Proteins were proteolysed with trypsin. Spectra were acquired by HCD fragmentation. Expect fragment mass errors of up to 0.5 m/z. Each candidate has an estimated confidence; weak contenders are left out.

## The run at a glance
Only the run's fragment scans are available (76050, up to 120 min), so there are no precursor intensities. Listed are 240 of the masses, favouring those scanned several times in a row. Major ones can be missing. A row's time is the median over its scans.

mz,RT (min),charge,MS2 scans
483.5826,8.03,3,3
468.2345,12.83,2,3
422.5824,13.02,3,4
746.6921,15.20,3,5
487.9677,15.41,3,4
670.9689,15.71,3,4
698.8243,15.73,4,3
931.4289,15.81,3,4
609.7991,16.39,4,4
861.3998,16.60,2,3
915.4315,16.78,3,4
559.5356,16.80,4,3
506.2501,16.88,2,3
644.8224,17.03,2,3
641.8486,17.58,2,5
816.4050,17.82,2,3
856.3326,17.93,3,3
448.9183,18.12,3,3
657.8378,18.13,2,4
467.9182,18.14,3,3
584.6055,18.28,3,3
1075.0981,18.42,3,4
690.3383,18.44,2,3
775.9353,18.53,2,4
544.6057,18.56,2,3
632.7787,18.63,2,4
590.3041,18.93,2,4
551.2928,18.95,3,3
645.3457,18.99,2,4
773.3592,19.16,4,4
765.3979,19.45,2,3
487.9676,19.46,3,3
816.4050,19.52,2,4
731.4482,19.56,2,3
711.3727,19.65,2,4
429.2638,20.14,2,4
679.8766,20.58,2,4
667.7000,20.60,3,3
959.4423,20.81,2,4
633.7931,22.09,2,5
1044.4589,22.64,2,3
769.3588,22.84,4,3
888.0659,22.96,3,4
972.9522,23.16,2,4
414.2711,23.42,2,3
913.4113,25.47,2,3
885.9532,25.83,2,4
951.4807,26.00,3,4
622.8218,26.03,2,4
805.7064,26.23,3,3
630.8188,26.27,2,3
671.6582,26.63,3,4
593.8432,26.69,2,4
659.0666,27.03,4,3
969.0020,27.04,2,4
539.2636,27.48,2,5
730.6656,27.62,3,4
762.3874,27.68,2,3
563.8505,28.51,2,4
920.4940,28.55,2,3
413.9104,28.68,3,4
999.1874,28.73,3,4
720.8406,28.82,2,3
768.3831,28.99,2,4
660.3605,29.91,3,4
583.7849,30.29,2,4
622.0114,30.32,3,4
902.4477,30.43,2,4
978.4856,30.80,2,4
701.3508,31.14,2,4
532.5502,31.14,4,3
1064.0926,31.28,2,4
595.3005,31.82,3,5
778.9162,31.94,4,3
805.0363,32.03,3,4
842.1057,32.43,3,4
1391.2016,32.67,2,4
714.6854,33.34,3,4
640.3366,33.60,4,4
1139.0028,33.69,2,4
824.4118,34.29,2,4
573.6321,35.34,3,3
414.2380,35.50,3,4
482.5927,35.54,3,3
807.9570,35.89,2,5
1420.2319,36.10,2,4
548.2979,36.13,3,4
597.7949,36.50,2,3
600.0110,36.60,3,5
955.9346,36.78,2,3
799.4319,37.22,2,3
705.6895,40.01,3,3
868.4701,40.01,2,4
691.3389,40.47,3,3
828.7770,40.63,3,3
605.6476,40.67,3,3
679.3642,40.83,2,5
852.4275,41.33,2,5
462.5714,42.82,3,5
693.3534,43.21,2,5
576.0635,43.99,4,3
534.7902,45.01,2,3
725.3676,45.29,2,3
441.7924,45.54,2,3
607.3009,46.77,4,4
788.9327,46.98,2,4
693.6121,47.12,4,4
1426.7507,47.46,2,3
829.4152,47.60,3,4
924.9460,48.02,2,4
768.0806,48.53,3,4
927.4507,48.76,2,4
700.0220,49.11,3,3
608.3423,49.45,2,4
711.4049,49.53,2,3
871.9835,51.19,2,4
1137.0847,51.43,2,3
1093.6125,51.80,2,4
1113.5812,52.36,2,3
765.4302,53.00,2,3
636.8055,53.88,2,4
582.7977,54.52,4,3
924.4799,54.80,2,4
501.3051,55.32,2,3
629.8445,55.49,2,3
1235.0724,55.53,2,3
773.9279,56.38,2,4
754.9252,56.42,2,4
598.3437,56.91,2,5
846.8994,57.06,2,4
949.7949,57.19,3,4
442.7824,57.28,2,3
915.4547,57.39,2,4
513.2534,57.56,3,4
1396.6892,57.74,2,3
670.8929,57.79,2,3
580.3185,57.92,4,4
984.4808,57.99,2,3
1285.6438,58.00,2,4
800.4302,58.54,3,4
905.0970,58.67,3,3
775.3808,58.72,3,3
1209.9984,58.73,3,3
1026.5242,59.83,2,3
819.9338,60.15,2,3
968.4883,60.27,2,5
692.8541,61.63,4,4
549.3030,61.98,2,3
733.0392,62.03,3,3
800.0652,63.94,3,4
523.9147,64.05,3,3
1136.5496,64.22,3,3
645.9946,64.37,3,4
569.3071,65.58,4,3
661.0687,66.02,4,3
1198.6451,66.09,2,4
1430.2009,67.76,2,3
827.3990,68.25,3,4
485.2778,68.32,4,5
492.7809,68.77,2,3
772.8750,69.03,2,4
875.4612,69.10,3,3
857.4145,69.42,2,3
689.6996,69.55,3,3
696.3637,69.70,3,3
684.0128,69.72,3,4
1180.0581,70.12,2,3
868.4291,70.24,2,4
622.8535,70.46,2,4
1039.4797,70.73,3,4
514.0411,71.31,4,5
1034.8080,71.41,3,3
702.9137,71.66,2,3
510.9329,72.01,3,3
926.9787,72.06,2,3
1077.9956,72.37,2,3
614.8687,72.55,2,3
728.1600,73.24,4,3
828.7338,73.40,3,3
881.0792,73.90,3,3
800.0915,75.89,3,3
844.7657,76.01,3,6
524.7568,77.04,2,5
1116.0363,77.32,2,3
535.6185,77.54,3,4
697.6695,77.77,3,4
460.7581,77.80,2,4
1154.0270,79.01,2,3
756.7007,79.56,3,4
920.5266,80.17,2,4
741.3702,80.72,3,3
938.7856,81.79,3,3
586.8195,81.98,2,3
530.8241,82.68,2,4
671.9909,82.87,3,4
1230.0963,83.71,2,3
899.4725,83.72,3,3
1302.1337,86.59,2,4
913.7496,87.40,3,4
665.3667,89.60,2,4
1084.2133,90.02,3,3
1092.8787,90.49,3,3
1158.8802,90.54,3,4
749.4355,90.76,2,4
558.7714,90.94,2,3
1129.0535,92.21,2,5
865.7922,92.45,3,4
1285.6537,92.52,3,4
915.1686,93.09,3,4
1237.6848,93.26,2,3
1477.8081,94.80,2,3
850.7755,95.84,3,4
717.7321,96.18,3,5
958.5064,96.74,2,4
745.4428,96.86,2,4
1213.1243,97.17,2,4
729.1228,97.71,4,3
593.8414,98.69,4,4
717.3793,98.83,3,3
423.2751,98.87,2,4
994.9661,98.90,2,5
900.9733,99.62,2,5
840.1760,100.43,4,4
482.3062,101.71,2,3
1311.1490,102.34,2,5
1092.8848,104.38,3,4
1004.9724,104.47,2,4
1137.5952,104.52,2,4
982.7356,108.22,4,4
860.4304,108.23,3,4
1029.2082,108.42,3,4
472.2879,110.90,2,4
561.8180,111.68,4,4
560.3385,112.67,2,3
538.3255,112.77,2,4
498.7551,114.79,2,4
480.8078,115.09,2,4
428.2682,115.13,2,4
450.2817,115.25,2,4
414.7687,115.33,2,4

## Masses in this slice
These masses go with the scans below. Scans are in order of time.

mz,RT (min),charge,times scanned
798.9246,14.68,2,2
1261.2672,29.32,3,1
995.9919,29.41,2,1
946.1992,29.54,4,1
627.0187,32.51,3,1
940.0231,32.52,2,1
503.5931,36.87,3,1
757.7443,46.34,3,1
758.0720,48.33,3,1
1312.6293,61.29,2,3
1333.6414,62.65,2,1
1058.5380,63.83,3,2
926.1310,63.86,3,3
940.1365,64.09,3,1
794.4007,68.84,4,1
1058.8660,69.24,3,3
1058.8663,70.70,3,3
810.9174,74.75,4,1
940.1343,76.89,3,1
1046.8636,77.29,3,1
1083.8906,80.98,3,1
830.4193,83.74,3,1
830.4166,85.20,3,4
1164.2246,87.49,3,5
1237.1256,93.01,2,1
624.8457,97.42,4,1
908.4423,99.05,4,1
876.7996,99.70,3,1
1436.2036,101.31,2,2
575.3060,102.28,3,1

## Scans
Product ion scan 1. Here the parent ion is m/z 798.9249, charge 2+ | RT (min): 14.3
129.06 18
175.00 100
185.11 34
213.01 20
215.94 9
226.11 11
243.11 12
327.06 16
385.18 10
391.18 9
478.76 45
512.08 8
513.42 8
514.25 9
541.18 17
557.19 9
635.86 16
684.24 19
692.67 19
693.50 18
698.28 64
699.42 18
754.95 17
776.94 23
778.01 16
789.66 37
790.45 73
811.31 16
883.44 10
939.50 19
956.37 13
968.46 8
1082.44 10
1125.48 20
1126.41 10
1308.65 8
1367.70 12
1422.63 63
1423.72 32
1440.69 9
Matched peaks: 175.00 (y1), 698.28 (b7), 1422.63 (b14), 478.76 (y9²⁺), 789.66 (p-H2O²⁺), 185.11 (a2), 1423.72 (b14+i), 213.01 (b2), 1125.48 (y11-NH3), 692.67 (y13²⁺), 699.42 (b7+i), 635.86 (y12²⁺), 327.06 (b3), 811.31 (y7-NH3), 956.37 (y9), 1126.41 (y11-NH3+i), 391.18 (y3), 512.08 (b5)
Peptide call: VINQGEGAIPARTDR
P(correct): 0.99

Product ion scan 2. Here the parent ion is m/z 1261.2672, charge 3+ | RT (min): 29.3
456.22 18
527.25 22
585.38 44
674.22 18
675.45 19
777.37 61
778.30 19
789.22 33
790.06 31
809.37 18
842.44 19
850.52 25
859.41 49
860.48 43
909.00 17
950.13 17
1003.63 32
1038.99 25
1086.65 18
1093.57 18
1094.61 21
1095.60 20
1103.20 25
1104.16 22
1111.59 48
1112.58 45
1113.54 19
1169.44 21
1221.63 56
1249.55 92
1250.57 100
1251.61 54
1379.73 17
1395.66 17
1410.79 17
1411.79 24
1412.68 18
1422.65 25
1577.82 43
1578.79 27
Matched peaks: 1221.63 (y11), 859.41 (b8), 585.38 (y5), 1577.82 (y15), 1003.63 (b21²⁺), 1578.79 (y15+i), 1038.99 (b22²⁺), 1422.65 (b30²⁺), 1103.20 (b23²⁺), 527.25 (b5), 842.44 (b8-NH3), 809.37 (y7), 674.22 (b6), 456.22 (b4), 909.00 (b19-H2O²⁺), 1379.73 (y13)
Peptide call: NRNAAFGQSGGANSDSNSVGNAQPTSAPSVESHPVLEK
P(correct): 0.90

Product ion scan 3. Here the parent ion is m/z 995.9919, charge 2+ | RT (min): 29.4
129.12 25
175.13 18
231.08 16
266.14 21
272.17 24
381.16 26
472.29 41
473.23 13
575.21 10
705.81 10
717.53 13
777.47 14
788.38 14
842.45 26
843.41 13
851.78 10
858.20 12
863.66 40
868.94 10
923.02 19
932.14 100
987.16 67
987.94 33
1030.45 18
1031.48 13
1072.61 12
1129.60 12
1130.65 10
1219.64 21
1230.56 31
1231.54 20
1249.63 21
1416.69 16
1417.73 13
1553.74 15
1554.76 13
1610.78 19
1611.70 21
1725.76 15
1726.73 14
Matched peaks: 932.14 (y16²⁺), 987.16 (p-H2O²⁺), 472.29 (y4), 863.66 (y15²⁺), 1230.56 (y11), 381.16 (b3), 272.17 (y2), 1611.70 (y14+i), 266.14 (b2), 1231.54 (y11+i), 923.02 (y16-H2O²⁺), 1610.78 (y14), 175.13 (y1), 1030.45 (y9), 1416.69 (y12), 1553.74 (y13), 1725.76 (y15), 777.47 (y13²⁺), 788.38 (y7), 1726.73 (y15+i), 1554.76 (y13+i), 1417.73 (y12+i), 473.23 (y4+i), 1031.48 (y9+i), 1129.60 (y10), 1072.61 (b9-H2O), 1130.65 (y10+i), 575.21 (b5)
Peptide call: KHN(+0.98)GHWTVELNSDSIPR
P(correct): 0.95

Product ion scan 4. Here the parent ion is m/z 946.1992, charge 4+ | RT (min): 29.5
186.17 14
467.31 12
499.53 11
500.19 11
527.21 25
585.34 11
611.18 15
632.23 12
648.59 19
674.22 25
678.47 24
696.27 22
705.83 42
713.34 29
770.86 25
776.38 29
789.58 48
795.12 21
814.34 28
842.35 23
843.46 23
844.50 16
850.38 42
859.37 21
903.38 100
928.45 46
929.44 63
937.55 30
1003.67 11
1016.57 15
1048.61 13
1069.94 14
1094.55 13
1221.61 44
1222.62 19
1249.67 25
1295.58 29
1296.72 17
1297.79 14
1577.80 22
The same neutral mass as scan 2, at another charge and at about the same time. Recurring here: scan 2's b5, b6, b8, b21²⁺, y5, y11 and y15.
Matched peaks: 929.44 (b9-NH3), 789.58 (y15²⁺), 928.45 (b9-H2O), 1221.61 (y11), 937.55 (b20-H2O²⁺), 713.34 (b7-H2O), 674.22 (b6), 527.21 (b5), 842.35 (b8-NH3), 1577.80 (y15), 859.37 (b8), 1222.62 (y11+i), 585.34 (y5), 1003.67 (b21²⁺)
Peptide call: NRNAAFGQSGGANSDSNSVGNAQPTSAPSVESHPVLEK
P(correct): 0.60
Close rivals: another sequence or form (prob. 0.40)

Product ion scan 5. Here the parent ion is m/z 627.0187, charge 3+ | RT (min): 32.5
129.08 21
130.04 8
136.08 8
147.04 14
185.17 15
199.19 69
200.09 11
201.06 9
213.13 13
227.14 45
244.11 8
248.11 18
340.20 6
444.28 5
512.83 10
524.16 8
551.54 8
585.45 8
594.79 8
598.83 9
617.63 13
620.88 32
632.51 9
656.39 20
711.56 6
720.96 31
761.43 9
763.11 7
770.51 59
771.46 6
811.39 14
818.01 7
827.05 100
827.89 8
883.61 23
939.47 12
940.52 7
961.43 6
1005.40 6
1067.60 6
Matched peaks: 827.05 (y14²⁺), 199.19 (a2), 770.51 (y13²⁺), 227.14 (b2), 620.88 (p-H2O³⁺), 720.96 (y12²⁺), 883.61 (y15²⁺), 129.08 (y1-H2O), 656.39 (y11²⁺), 248.11 (y2), 811.39 (y7), 147.04 (y1), 939.47 (y8), 761.43 (y13-H2O²⁺), 598.83 (y10²⁺), 585.45 (b10²⁺), 524.16 (y4), 136.08 (imm(Y)), 818.01 (y14-H2O²⁺), 940.52 (b8), 1067.60 (y9), 340.20 (b3)
Peptide call: LLIVEDEKKTGEYLTK
P(correct): 0.75
Close rivals: ILIVEDEKKTGEYLTK (prob. 0.25)
These differ only by I and L, which have the same mass.

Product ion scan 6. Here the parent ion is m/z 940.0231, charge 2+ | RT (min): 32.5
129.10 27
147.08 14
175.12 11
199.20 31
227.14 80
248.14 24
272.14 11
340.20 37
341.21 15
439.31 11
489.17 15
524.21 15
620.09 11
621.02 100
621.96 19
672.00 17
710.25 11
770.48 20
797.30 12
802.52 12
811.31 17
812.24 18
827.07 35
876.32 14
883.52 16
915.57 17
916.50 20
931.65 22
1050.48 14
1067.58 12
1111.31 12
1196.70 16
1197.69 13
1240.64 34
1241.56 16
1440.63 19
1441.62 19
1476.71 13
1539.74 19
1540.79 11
Matched peaks: 227.14 (b2), 340.20 (b3), 827.07 (y14²⁺), 199.20 (a2), 129.10 (y1-H2O), 248.14 (y2), 770.48 (y13²⁺), 1440.63 (y12), 1441.62 (y12+i), 1539.74 (y13), 812.24 (b7), 811.31 (y7), 1196.70 (y10), 883.52 (y15²⁺), 524.21 (y4), 147.08 (y1), 1050.48 (y9-NH3 or b9-H2O), 1197.69 (y10+i), 1067.58 (y9), 1540.79 (y13+i), 710.25 (y6), 439.31 (b4)
Peptide call: LLIVEDEKKTGEYLTK
P(correct): 0.75
Close rivals: ILIVEDEKKTGEYLTK (prob. 0.25)
These differ only by I and L, which have the same mass.

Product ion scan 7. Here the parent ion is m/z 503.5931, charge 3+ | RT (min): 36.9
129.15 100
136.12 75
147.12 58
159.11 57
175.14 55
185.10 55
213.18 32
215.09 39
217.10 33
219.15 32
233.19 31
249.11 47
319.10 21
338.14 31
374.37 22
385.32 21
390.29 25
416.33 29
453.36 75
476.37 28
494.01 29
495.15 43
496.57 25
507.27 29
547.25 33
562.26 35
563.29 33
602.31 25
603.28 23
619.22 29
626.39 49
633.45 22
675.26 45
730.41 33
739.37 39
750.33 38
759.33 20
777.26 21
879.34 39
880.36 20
Matched peaks: 175.14 (y1), 619.22 (b11²⁺)
Peptide call: QAAPQM(+15.99)LQQQPPR
P(correct): 0.30
Close rivals: another sequence or form (prob. 0.70)

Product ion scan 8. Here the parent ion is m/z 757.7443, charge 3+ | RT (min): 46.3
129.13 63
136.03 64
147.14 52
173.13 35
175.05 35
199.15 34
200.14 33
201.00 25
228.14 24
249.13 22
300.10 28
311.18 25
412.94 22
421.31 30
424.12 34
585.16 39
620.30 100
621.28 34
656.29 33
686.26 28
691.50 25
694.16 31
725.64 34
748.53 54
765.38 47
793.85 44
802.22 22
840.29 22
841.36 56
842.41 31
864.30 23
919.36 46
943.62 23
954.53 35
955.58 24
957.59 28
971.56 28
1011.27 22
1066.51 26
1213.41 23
Matched peaks: 620.30 (y5 or b12²⁺), 136.03 (imm(Y)), 129.13 (a1 or y1-H2O), 841.36 (b8), 147.14 (y1), 919.36 (y8), 585.16 (b5), 954.53 (b9), 424.12 (y3), 656.29 (b6), 842.41 (b8+i), 421.31 (b8²⁺), 955.58 (b9+i)
Peptide call: RLTTIANALGNNINGQPVNYK
P(correct): 0.99

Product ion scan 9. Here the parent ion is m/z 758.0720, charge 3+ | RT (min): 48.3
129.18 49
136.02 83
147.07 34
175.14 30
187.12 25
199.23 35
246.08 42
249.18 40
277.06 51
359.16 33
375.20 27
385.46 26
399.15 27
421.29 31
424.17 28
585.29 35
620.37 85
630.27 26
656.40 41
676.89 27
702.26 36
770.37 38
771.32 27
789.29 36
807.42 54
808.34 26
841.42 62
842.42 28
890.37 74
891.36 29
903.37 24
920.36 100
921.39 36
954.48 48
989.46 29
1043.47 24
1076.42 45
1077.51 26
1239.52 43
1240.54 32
Relative to scan 8, the neutral mass is about 0.98 Da heavier. Recurring here: scan 8's b5, b6, b8, b8²⁺, b9, y1 and y3.
Matched peaks: 920.36 (y8), 620.37 (y5 or b12²⁺), 136.02 (imm(Y)), 841.42 (b8), 129.18 (a1 or y1-H2O), 954.48 (b9), 1239.52 (b12), 656.40 (b6), 770.37 (b7), 921.39 (y8+i), 585.29 (b5), 147.07 (y1), 1240.54 (b12+i), 421.29 (b8²⁺), 424.17 (y3), 842.42 (b8+i), 676.89 (b13²⁺), 903.37 (y8-NH3)
Peptide call: RLTTIANALGNNIN(+0.98)GQPVNYK
P(correct): 0.60
Close rivals: RLTTIANALGNNINGQ(+0.98)PVNYK (prob. 0.35)
Too few site-determining ions to place the modification firmly.

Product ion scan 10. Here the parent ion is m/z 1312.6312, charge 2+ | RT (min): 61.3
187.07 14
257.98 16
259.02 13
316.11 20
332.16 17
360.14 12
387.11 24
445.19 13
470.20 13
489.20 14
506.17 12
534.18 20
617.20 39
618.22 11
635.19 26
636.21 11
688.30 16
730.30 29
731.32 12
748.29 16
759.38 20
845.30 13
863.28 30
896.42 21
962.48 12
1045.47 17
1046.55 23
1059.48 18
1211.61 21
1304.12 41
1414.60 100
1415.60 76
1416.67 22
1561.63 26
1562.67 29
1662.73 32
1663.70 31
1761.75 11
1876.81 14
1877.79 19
Matched peaks: 1414.60 (y12), 1415.60 (y12+i), 617.20 (b6-H2O), 1662.73 (y14), 1663.70 (y14+i), 863.28 (b8), 730.30 (b7-H2O), 1562.67 (y13+i), 1561.63 (y13), 635.19 (b6), 387.11 (b4), 896.42 (y8), 534.18 (b5), 759.38 (y7), 1877.79 (y16+i), 1059.48 (y9), 332.16 (y3), 1045.47 (b10-H2O), 748.29 (b7), 688.30 (y6), 257.98 (b3), 187.07 (y2-NH3), 1876.81 (y16), 445.19 (y4), 845.30 (b8-H2O), 506.17 (a5), 962.48 (b9), 731.32 (b7-H2O+i), 618.22 (b6-H2O+i), 1761.75 (y15), 636.21 (b6+i)
Peptide call: AGEEFTIDVTFPEEYHAENLKGK
P(correct): 0.99

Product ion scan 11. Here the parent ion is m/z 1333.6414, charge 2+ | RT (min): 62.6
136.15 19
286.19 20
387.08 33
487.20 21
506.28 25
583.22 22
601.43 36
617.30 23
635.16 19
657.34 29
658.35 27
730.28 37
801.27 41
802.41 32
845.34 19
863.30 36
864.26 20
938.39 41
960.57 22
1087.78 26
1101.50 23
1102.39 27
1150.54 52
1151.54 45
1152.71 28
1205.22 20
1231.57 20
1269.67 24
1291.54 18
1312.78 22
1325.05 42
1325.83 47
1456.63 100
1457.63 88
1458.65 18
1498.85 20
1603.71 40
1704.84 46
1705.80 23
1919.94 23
Compared with scan 10, this peptide measures about 42.02 Da heavier. Shared peaks include scan 10's b4, b6 and b8. Shifted by that mass: scan 10's y4 to 487.20, y7 to 801.27, y8 to 938.39, y9 to 1101.50, y12 to 1456.63.
Matched peaks: 1456.63 (y12), 1457.63 (y12+i), 1704.84 (y14), 1325.05 (p-H2O²⁺), 801.27 (y7), 938.39 (y8), 1603.71 (y13), 730.28 (y6 or b7-H2O), 863.30 (b8), 601.43 (y5), 387.08 (b4), 506.28 (a5), 1269.67 (y21²⁺), 1101.50 (y9), 1705.80 (y14+i), 617.30 (b6-H2O), 583.22 (y5-H2O), 487.20 (y4), 864.26 (b8+i), 1205.22 (y20²⁺), 845.34 (b8-H2O), 136.15 (imm(Y)), 635.16 (b6)
Peptide call: AGEEFTIDVTFPEEYHAENLK(+42.01)GK
P(correct): 0.90

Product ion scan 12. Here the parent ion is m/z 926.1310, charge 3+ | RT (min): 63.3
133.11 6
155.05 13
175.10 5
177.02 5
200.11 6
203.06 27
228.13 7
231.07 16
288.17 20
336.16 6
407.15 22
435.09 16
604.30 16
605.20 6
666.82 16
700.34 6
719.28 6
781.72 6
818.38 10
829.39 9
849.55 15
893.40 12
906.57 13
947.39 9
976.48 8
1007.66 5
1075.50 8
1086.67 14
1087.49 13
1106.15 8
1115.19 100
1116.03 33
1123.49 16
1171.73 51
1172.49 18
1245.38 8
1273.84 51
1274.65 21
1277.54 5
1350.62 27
Matched peaks: 1115.19 (y21²⁺), 1273.84 (y24²⁺), 1171.73 (y22²⁺), 203.06 (a2), 407.15 (a4), 288.17 (b3), 604.30 (y5), 231.07 (b2), 435.09 (b4), 849.55 (y24³⁺), 1086.67 (y20²⁺), 906.57 (y16²⁺ or b18-H2O²⁺), 893.40 (y25³⁺), 818.38 (y7), 947.39 (y8), 1245.38 (y23²⁺), 1106.15 (y21-H2O²⁺), 1075.50 (y9), 781.72 (y22³⁺), 719.28 (y6), 1007.66 (y18²⁺), 1277.54 (y11), 175.10 (y1)
Peptide call: VMGFIGGTSDRPAPISDKEVDAIMNR
P(correct): 0.99

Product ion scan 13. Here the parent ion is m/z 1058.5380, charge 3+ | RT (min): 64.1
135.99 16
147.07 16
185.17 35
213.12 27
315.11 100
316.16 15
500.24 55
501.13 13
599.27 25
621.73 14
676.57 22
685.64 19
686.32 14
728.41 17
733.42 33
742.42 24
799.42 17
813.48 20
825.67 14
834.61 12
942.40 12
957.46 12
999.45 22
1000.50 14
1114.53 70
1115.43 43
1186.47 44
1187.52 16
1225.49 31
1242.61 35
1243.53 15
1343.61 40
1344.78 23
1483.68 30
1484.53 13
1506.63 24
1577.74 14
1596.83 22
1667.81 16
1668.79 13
Matched peaks: 315.11 (y3), 1114.53 (y11), 500.24 (y5), 1186.47 (b11), 1115.43 (y11+i), 1343.61 (y13), 1242.61 (y12), 185.17 (a2), 733.42 (b14-H2O²⁺), 1483.68 (b14), 213.12 (b2), 599.27 (y6), 1506.63 (y14), 742.42 (b14²⁺), 1344.78 (y13+i), 1596.83 (b15), 999.45 (y10), 813.48 (y8), 685.64 (b13²⁺), 135.99 (imm(Y)), 1667.81 (b16), 1187.52 (b11+i), 147.07 (y1), 1243.53 (y12+i), 621.73 (y12²⁺), 1000.50 (y10+i), 825.67 (b16-H2O²⁺), 1577.74 (y15), 1484.53 (b14+i), 501.13 (y5+i), 1668.79 (b16+i), 957.46 (b18-H2O²⁺), 834.61 (b16²⁺), 942.40 (y9)
Peptide call: VLENAEGDRTTPSIIAYTQDGETLVGQPAK
P(correct): 0.99

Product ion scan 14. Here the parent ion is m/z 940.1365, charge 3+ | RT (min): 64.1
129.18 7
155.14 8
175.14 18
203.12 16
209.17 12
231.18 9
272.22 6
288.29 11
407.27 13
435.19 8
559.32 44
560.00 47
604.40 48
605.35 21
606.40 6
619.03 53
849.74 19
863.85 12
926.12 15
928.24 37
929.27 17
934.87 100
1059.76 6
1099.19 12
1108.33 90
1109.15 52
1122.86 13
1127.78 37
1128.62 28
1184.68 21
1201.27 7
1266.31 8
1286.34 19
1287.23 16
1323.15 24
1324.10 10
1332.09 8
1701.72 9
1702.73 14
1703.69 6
Matched peaks: none made
Peptide call: no peptide assigned

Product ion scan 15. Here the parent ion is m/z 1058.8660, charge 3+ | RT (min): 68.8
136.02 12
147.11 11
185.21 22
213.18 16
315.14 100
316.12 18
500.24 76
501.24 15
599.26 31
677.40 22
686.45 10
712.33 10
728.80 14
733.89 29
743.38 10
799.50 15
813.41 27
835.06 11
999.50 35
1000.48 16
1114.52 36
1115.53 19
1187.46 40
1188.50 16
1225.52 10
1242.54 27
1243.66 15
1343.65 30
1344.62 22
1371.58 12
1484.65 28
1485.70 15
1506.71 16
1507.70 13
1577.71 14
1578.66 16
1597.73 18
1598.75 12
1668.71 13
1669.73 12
Against scan 13, this peptide measures about 0.98 Da heavier. Shared peaks include scan 13's y6, y8, y10, y11, y12, y13, y14 and y15.
Matched peaks: 315.14 (y3), 500.24 (y5), 1187.46 (b11), 1114.52 (y11), 999.50 (y10), 599.26 (y6), 1343.65 (y13), 1484.65 (b14), 1242.54 (y12), 813.41 (y8), 677.40 (b13-H2O²⁺), 1344.62 (y13+i), 1115.53 (y11+i), 1597.73 (b15), 1506.71 (y14), 1000.48 (y10+i), 1578.66 (y15+i), 1188.50 (b11+i), 213.18 (b2), 1243.66 (y12+i), 1485.70 (b14+i), 799.50 (b15²⁺), 501.24 (y5+i), 1577.71 (y15), 1668.71 (b16), 1507.70 (y14+i), 1669.73 (b16+i), 136.02 (imm(Y)), 1598.75 (b15+i), 1371.58 (b13), 147.11 (y1), 835.06 (b16²⁺), 686.45 (b13²⁺), 1225.52 (y12-NH3), 712.33 (y7)
Peptide call: VLEN(+0.98)AEGDRTTPSIIAYTQDGETLVGQPAK
P(correct): 0.85
Close rivals: another sequence or form (prob. 0.15)

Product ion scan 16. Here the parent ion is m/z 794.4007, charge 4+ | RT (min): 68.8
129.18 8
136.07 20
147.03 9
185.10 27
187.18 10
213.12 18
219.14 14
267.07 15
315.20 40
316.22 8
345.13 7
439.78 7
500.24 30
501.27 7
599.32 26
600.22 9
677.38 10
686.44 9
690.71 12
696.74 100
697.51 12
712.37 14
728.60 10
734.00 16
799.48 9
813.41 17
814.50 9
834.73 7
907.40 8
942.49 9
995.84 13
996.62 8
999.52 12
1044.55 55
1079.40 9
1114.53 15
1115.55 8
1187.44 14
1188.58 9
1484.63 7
Same neutral mass as scan 15, at another charge and at about the same time. Recurring here: scan 15's y1, y3, y5, y6, y7, y8, y10 and y11.
Matched peaks: 1044.55 (y20²⁺), 315.20 (y3), 500.24 (y5), 185.10 (a2), 599.32 (y6), 136.07 (imm(Y)), 213.12 (b2), 813.41 (y8), 734.00 (b14-H2O²⁺), 1114.53 (y11), 712.37 (y7), 1187.44 (b11), 999.52 (y10), 677.38 (b13-H2O²⁺), 942.49 (y9), 686.44 (b13²⁺), 147.03 (y1), 1188.58 (b11+i), 799.48 (b15²⁺), 600.22 (y6+i), 814.50 (y8+i), 1079.40 (b20-H2O²⁺), 129.18 (y1-H2O), 1115.55 (y11+i), 501.27 (y5+i), 1484.63 (b14)
Peptide call: VLEN(+0.98)AEGDRTTPSIIAYTQDGETLVGQPAK
P(correct): 0.85
Close rivals: another sequence or form (prob. 0.15)

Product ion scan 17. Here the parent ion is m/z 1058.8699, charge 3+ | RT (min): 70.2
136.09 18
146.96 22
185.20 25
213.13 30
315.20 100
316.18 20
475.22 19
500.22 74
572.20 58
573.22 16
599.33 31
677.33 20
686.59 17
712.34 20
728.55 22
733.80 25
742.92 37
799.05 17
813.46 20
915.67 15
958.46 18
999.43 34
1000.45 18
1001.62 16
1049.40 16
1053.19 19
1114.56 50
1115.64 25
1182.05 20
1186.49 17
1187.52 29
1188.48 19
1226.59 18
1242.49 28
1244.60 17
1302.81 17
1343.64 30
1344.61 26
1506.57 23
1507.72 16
Matched peaks: 315.20 (y3), 500.22 (y5), 1114.56 (y11), 999.43 (y10), 599.33 (y6), 213.13 (b2), 1343.64 (y13), 1242.49 (y12), 1344.61 (y13+i), 1115.64 (y11+i), 185.20 (a2), 1506.57 (y14), 146.96 (y1), 813.46 (y8), 712.34 (y7), 136.09 (imm(Y)), 1000.45 (y10+i), 1186.49 (b11), 799.05 (b15²⁺), 1507.72 (y14+i)
Peptide call: VLENAEGDRTTPSIIAYTQDGETLVGQPAK with an M+1 precursor
P(correct): 0.55
Close rivals: VLEN(+0.98)AEGDRTTPSIIAYTQDGETLVGQPAK (prob. 0.25); VLENAEGDR(+0.98)TTPSIIAYTQDGETLVGQPAK (prob. 0.05); another sequence or form (prob. 0.15)

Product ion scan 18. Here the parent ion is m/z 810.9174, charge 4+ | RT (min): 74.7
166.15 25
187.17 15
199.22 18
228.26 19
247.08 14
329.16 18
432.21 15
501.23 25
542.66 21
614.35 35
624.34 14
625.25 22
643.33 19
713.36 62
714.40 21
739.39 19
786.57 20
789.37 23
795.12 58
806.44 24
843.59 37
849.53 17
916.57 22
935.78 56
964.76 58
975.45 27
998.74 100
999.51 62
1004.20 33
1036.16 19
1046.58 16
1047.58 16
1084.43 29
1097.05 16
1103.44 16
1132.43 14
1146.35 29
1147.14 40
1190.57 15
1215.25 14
Matched peaks: 998.74 (y28³⁺), 713.36 (y7), 843.59 (b23³⁺), 614.35 (y6), 1004.20 (b28³⁺ or y18²⁺), 1146.35 (b21²⁺), 975.45 (y27³⁺), 501.23 (y5), 806.44 (p-H2O⁴⁺), 714.40 (y7+i), 329.16 (y3), 849.53 (b9), 1097.05 (b20²⁺), 1046.58 (b19²⁺), 247.08 (b2), 1215.25 (b22²⁺)
Peptide call: VM(+15.99)ATTGGTNLRDDIMRLDDTVHVVIATPGR
P(correct): 0.85
Close rivals: another sequence or form (prob. 0.15)

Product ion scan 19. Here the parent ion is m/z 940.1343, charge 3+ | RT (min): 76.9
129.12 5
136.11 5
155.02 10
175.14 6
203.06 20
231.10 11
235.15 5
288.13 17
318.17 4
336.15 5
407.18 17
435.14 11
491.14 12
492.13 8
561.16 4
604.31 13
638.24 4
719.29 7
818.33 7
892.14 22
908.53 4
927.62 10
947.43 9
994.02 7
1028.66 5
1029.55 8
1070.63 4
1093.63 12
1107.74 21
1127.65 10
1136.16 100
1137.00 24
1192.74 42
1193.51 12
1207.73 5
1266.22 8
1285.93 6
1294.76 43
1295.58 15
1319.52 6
Against scan 12, the neutral mass is about 42.01 Da heavier. The peaks in common include scan 12's b2, b3, b4, y1, y5, y6, y7 and y8. Shifted by that mass, divided by the ion's charge: that scan's y11 to 1319.52, y18²⁺ to 1028.66, y20²⁺ to 1107.74, y21²⁺ to 1136.16, y22²⁺ to 1192.74.
Matched peaks: 1136.16 (y21²⁺), 1294.76 (y24²⁺), 1192.74 (y22²⁺), 1107.74 (y20²⁺), 203.06 (a2), 407.18 (a4), 288.13 (b3), 604.31 (y5), 231.10 (b2), 435.14 (b4), 927.62 (y16²⁺ or b18-H2O²⁺), 947.43 (y8), 1266.22 (y23²⁺), 818.33 (y7), 719.29 (y6), 1319.52 (y11), 175.14 (y1), 1028.66 (y18²⁺)
Peptide call: VMGFIGGTSDRPAPISDK(+42.01)EVDAIMNR
P(correct): 0.85
Close rivals: another sequence or form (prob. 0.15)

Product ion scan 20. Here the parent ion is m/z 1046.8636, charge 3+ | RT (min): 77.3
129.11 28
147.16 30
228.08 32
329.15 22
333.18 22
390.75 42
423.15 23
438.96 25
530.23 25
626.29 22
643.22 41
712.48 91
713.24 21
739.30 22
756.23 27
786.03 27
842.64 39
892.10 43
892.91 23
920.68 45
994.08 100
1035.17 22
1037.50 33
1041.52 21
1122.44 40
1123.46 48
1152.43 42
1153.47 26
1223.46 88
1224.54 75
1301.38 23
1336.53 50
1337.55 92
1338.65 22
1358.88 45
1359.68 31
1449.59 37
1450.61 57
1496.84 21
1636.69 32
Matched peaks: 994.08 (b18²⁺), 712.48 (b13²⁺), 1123.46 (y20²⁺), 1358.88 (b25²⁺), 920.68 (b17²⁺), 892.10 (b16²⁺), 390.75 (b7²⁺), 1152.43 (y10), 842.64 (b15²⁺), 147.16 (y1), 129.11 (y1-H2O), 786.03 (b14²⁺), 1153.47 (y10+i), 423.15 (y3), 1301.38 (b24²⁺), 333.18 (b6²⁺), 1496.84 (b27²⁺)
Peptide call: LRAARPDIQISSDFIVGFPGETTEDFEK
P(correct): 0.90

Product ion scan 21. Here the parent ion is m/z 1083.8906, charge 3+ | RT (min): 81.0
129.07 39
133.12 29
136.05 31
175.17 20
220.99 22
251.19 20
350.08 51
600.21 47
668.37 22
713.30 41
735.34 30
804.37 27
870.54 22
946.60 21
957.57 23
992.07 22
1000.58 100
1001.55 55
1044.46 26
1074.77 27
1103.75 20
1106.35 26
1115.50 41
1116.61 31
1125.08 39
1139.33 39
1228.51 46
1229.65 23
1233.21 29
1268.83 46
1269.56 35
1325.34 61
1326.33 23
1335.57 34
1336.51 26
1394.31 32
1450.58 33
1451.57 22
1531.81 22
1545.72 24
Matched peaks: 1000.58 (y9), 1325.34 (y24²⁺), 1001.55 (y9+i), 350.08 (b3), 600.21 (b5), 1228.51 (b11), 1268.83 (y23²⁺), 713.30 (b6), 1115.50 (y10 or b10), 1125.08 (b20²⁺), 129.07 (y1-H2O), 1335.57 (y12), 1450.58 (y13), 136.05 (imm(Y)), 735.34 (b13²⁺), 804.37 (y7), 1044.46 (b9), 1336.51 (y12+i), 1229.65 (b11+i), 957.57 (b17²⁺), 668.37 (y12²⁺ or y18-H2O³⁺), 1451.57 (y13+i), 220.99 (b2)
Peptide call: GYEIHISDEALKLLSEN(+0.98)GYDPVYGARPLK with an M+1 precursor
P(correct): 0.90

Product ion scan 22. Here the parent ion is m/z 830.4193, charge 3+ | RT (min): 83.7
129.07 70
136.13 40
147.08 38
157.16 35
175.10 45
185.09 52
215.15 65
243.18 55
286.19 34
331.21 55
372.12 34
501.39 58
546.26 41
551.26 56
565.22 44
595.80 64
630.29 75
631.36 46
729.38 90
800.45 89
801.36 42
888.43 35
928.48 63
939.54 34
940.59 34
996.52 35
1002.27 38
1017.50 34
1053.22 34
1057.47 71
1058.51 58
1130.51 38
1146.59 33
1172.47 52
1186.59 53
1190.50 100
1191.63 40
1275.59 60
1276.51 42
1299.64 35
Matched peaks: 1190.50 (b10), 729.38 (y7), 800.45 (y8), 630.29 (y6), 1057.47 (y10), 129.07 (y1-H2O), 215.15 (a2), 595.80 (b10²⁺), 928.48 (y9), 1058.51 (y10+i), 501.39 (y5), 243.18 (b2), 331.21 (y3), 1186.59 (y11), 1172.47 (b10-H2O or b21²⁺), 801.36 (y8+i), 1191.63 (b10+i), 147.08 (y1), 1299.64 (y12), 372.12 (b3-H2O)
Peptide call: ELM(+15.99)DNMRNVALEEQAVEAVLAK
P(correct): 0.50
Close rivals: ELMDNM(+15.99)RNVALEEQAVEAVLAK (prob. 0.50)
Too few site-determining ions to place the modification firmly.

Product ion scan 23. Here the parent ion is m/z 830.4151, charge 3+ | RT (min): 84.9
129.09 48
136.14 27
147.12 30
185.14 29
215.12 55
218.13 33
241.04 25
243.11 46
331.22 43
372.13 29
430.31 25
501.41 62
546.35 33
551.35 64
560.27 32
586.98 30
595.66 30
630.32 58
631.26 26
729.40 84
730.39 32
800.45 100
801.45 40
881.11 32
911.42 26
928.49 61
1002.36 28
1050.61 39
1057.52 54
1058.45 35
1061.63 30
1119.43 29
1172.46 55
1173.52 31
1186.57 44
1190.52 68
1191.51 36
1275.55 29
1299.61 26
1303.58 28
Matched peaks: 800.45 (y8), 729.40 (y7), 1190.52 (b10), 501.41 (y5), 928.49 (y9), 630.32 (y6), 1172.46 (b10-H2O or b21²⁺), 215.12 (a2), 1057.52 (y10), 129.09 (y1-H2O), 243.11 (b2), 1186.57 (y11), 331.22 (y3), 801.45 (y8+i), 1050.61 (y19²⁺), 1191.51 (b10+i), 1058.45 (y10+i), 218.13 (y2), 560.27 (b9²⁺), 881.11 (b15²⁺), 730.39 (y7+i), 147.12 (y1), 595.66 (b10²⁺), 586.98 (b10-H2O²⁺), 1119.43 (b9), 372.13 (b3-H2O), 1275.55 (a11), 1002.36 (b8-H2O), 1303.58 (b11), 631.26 (y6+i), 911.42 (y9-NH3), 1299.61 (y12), 430.31 (y4)
Peptide call: ELM(+15.99)DNMRNVALEEQAVEAVLAK
P(correct): 0.80
Close rivals: ELMDNM(+15.99)RNVALEEQAVEAVLAK (prob. 0.15)
Too few site-determining ions to place the modification firmly.

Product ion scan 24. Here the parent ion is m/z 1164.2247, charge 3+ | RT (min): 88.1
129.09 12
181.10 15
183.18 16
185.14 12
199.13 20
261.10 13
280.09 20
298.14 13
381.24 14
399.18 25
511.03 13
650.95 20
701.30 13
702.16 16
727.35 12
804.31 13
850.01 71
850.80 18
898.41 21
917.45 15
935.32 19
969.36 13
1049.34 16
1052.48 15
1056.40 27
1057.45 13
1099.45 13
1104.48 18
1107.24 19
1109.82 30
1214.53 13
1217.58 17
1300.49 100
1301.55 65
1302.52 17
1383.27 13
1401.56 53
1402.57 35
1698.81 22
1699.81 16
Matched peaks: 1300.49 (y12), 850.01 (y16²⁺), 1301.55 (y12+i), 1401.56 (y13), 1402.57 (y13+i), 1056.40 (y10), 1698.81 (y16), 898.41 (y8), 650.95 (y12²⁺), 1217.58 (b23²⁺), 1699.81 (y16+i), 969.36 (y9), 701.30 (y13²⁺), 261.10 (y2), 1057.45 (y10+i), 1099.45 (y21²⁺), 129.09 (y1-H2O)
Peptide call: TTTTASM(+15.99)QINLNSSDPLPTVTPFSASNADSYNK with an M+1 precursor
P(correct): 0.55
Close rivals: TTTTASMQINLNSSDP(+15.99)LPTVTPFSASNADSYNK with an M+1 precursor (prob. 0.30); another sequence or form (prob. 0.15)
Too few site-determining ions to place the modification firmly.

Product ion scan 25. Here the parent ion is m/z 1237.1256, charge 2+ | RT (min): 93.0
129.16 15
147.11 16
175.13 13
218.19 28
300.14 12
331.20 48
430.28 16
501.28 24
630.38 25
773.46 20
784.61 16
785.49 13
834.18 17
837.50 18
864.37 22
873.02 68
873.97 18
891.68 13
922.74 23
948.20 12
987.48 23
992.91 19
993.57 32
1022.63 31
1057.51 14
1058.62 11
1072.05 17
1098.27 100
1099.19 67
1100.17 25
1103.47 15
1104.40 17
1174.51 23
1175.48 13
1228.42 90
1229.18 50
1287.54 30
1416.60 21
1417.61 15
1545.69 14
Matched peaks: 1228.42 (p-H2O²⁺), 873.02 (b15²⁺), 331.20 (y3), 1022.63 (b18²⁺), 1287.54 (b11), 218.19 (y2), 630.38 (y6), 501.28 (y5), 1174.51 (b10), 1416.60 (b12), 773.46 (b13²⁺), 992.91 (y18²⁺), 837.50 (b14²⁺), 1072.05 (b19²⁺), 430.28 (y4), 147.11 (y1), 1103.47 (b9), 1417.61 (b12+i), 129.16 (y1-H2O), 1545.69 (b13), 1057.51 (y10), 1175.48 (b10+i), 1058.62 (y10+i)
Peptide call: ELMDNMRNVALEEQAVEAVLAK
P(correct): 0.99

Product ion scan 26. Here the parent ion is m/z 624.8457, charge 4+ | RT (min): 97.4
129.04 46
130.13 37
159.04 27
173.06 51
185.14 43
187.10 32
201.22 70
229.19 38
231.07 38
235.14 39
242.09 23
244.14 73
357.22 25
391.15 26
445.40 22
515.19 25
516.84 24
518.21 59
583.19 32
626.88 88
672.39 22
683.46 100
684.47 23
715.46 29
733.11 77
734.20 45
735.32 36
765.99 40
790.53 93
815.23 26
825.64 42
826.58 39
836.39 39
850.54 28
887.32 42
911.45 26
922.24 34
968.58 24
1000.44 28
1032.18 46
Matched peaks: 683.46 (y12²⁺), 790.53 (y14²⁺), 626.88 (y11²⁺), 733.11 (y13²⁺), 244.14 (y2), 201.22 (b2), 173.06 (a2), 129.04 (y1-H2O), 825.64 (y7 or y15²⁺), 836.39 (b16²⁺), 715.46 (b7-H2O), 391.15 (y3), 911.45 (y17²⁺), 516.84 (b10²⁺)
Peptide call: ISPHQLGLADVLSALRFTGEFPK
P(correct): 0.99

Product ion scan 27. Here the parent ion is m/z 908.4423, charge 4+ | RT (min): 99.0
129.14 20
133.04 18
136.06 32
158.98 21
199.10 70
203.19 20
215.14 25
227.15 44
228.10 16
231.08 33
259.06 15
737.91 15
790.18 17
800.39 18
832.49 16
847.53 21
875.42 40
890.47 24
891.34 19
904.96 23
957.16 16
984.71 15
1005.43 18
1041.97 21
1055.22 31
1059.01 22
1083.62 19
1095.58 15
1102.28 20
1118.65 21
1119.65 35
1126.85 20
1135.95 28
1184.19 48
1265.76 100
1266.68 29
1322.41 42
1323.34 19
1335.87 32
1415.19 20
Matched peaks: 1265.76 (y21²⁺), 199.10 (a2), 1184.19 (y20²⁺), 227.15 (b2), 1322.41 (y22²⁺), 1119.65 (y19²⁺), 136.06 (imm(Y)), 1055.22 (y18²⁺), 1135.95 (y28³⁺), 890.47 (y7), 904.96 (y15²⁺), 1059.01 (y26³⁺), 1118.65 (y9), 158.98 (imm(W)), 1415.19 (y23²⁺), 129.14 (y1-H2O), 1083.62 (b9-H2O), 1005.43 (y8), 957.16 (b24³⁺)
Peptide call: LLTETEDWLYEEGEDQAKQAYIDKLEELMK
P(correct): 0.90

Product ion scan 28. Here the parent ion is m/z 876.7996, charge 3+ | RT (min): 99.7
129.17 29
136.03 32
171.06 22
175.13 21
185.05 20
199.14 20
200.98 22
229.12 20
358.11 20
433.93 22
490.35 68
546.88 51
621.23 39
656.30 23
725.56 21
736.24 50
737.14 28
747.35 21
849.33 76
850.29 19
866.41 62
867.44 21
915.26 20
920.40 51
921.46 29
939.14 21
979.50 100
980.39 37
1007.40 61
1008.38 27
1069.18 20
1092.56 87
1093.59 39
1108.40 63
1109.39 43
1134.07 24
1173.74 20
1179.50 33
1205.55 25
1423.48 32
Matched peaks: 979.50 (b9), 1092.56 (b10), 849.33 (y7), 490.35 (b9²⁺), 1108.40 (y10), 866.41 (b8), 1007.40 (y9), 546.88 (b10²⁺), 920.40 (y8), 736.24 (y6), 1109.39 (y10+i), 621.23 (y5), 1093.59 (b10+i), 980.39 (b9+i), 1179.50 (y11), 1423.48 (y13), 921.46 (y8+i), 737.14 (y6+i), 1008.38 (y9+i), 1205.55 (b11), 656.30 (b6), 433.93 (b8²⁺), 175.13 (y1), 725.56 (b13²⁺), 867.44 (b8+i), 185.05 (b2), 850.29 (y7+i)
Peptide call: ALLRDSPILILDEATSALDTESER
P(correct): 0.99

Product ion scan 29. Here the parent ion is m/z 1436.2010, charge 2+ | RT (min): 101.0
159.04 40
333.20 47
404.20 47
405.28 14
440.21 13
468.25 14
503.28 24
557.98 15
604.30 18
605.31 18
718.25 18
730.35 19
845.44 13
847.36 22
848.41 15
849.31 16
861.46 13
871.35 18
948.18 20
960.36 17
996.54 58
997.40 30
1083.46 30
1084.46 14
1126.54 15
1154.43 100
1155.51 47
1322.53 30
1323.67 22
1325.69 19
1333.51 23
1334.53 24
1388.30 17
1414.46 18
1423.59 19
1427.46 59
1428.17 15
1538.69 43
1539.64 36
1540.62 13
Matched peaks: 1154.43 (b10), 1427.46 (p-H2O²⁺), 996.54 (b8), 1155.51 (b10+i), 404.20 (y3 or b3), 333.20 (y2), 1538.69 (b14), 159.04 (imm(W)), 1539.64 (b14+i), 997.40 (b8+i), 1322.53 (b12), 1083.46 (b9), 503.28 (y4), 1334.53 (y13+i), 1333.51 (y13), 1323.67 (b12+i), 847.36 (y7), 1423.59 (b13), 718.25 (b6), 604.30 (y5), 960.36 (y8), 1428.17 (p-NH3²⁺), 1126.54 (a10), 848.41 (y7+i), 1084.46 (b9+i)
Peptide call: (+27.99)-YVLTGRYDSAPATDGSGTALGWTVAWK
P(correct): 0.50
Close rivals: another sequence or form (prob. 0.50)

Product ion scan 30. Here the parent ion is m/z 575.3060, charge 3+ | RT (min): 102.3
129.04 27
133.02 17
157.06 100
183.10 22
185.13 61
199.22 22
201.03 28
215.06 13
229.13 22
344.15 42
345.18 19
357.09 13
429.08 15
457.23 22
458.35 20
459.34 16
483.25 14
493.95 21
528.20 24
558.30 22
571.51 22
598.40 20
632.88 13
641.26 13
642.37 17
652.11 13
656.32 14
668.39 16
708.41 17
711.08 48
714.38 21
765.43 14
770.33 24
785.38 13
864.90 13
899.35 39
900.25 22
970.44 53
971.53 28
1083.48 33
Matched peaks: 157.06 (a2), 185.13 (b2), 970.44 (y10), 899.35 (y9), 1083.48 (y11), 971.53 (y10+i), 201.03 (y2-NH3), 129.04 (y1-H2O), 528.20 (b5), 770.33 (y15²⁺), 900.25 (y9+i), 656.32 (y13²⁺), 483.25 (y5), 641.26 (b6)
Peptide call: AIIN(+0.98)DILAGMLDAGHAK
P(correct): 0.95

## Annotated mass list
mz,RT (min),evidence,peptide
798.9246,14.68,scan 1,VINQGEGAIPARTDR
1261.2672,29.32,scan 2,NRNAAFGQSGGANSDSNSVGNAQPTSAPSVESHPVLEK
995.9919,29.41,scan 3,KHN(+0.98)GHWTVELNSDSIPR
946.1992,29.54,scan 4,NRNAAFGQSGGANSDSNSVGNAQPTSAPSVESHPVLEK (uncertain)
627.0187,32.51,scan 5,LLIVEDEKKTGEYLTK (I or L uncertain)
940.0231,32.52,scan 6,LLIVEDEKKTGEYLTK (I or L uncertain)
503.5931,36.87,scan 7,QAAPQM(+15.99)LQQQPPR (only a guess)
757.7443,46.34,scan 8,RLTTIANALGNNINGQPVNYK
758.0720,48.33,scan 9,RLTTIANALGNNIN(+0.98)GQPVNYK (site uncertain)
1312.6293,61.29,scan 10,AGEEFTIDVTFPEEYHAENLKGK
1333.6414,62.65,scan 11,AGEEFTIDVTFPEEYHAENLK(+42.01)GK
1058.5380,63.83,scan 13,VLENAEGDRTTPSIIAYTQDGETLVGQPAK
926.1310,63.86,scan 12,VMGFIGGTSDRPAPISDKEVDAIMNR
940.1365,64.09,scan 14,no label
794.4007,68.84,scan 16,VLEN(+0.98)AEGDRTTPSIIAYTQDGETLVGQPAK
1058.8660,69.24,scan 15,VLEN(+0.98)AEGDRTTPSIIAYTQDGETLVGQPAK
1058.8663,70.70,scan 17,VLENAEGDRTTPSIIAYTQDGETLVGQPAK with an M+1 precursor (modification uncertain)
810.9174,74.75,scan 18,VM(+15.99)ATTGGTNLRDDIMRLDDTVHVVIATPGR
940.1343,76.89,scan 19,VMGFIGGTSDRPAPISDK(+42.01)EVDAIMNR
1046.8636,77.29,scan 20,LRAARPDIQISSDFIVGFPGETTEDFEK
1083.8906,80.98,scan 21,GYEIHISDEALKLLSEN(+0.98)GYDPVYGARPLK with an M+1 precursor
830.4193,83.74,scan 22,ELM(+15.99)DNMRNVALEEQAVEAVLAK (site uncertain)
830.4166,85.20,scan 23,ELM(+15.99)DNMRNVALEEQAVEAVLAK (site uncertain)
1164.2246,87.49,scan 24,TTTTASM(+15.99)QINLNSSDPLPTVTPFSASNADSYNK with an M+1 precursor (site uncertain)
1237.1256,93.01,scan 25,ELMDNMRNVALEEQAVEAVLAK
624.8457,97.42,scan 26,ISPHQLGLADVLSALRFTGEFPK
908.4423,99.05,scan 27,LLTETEDWLYEEGEDQAKQAYIDKLEELMK
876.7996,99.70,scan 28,ALLRDSPILILDEATSALDTESER
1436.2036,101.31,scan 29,(+27.99)-YVLTGRYDSAPATDGSGTALGWTVAWK (uncertain)
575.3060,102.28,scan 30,AIIN(+0.98)DILAGMLDAGHAK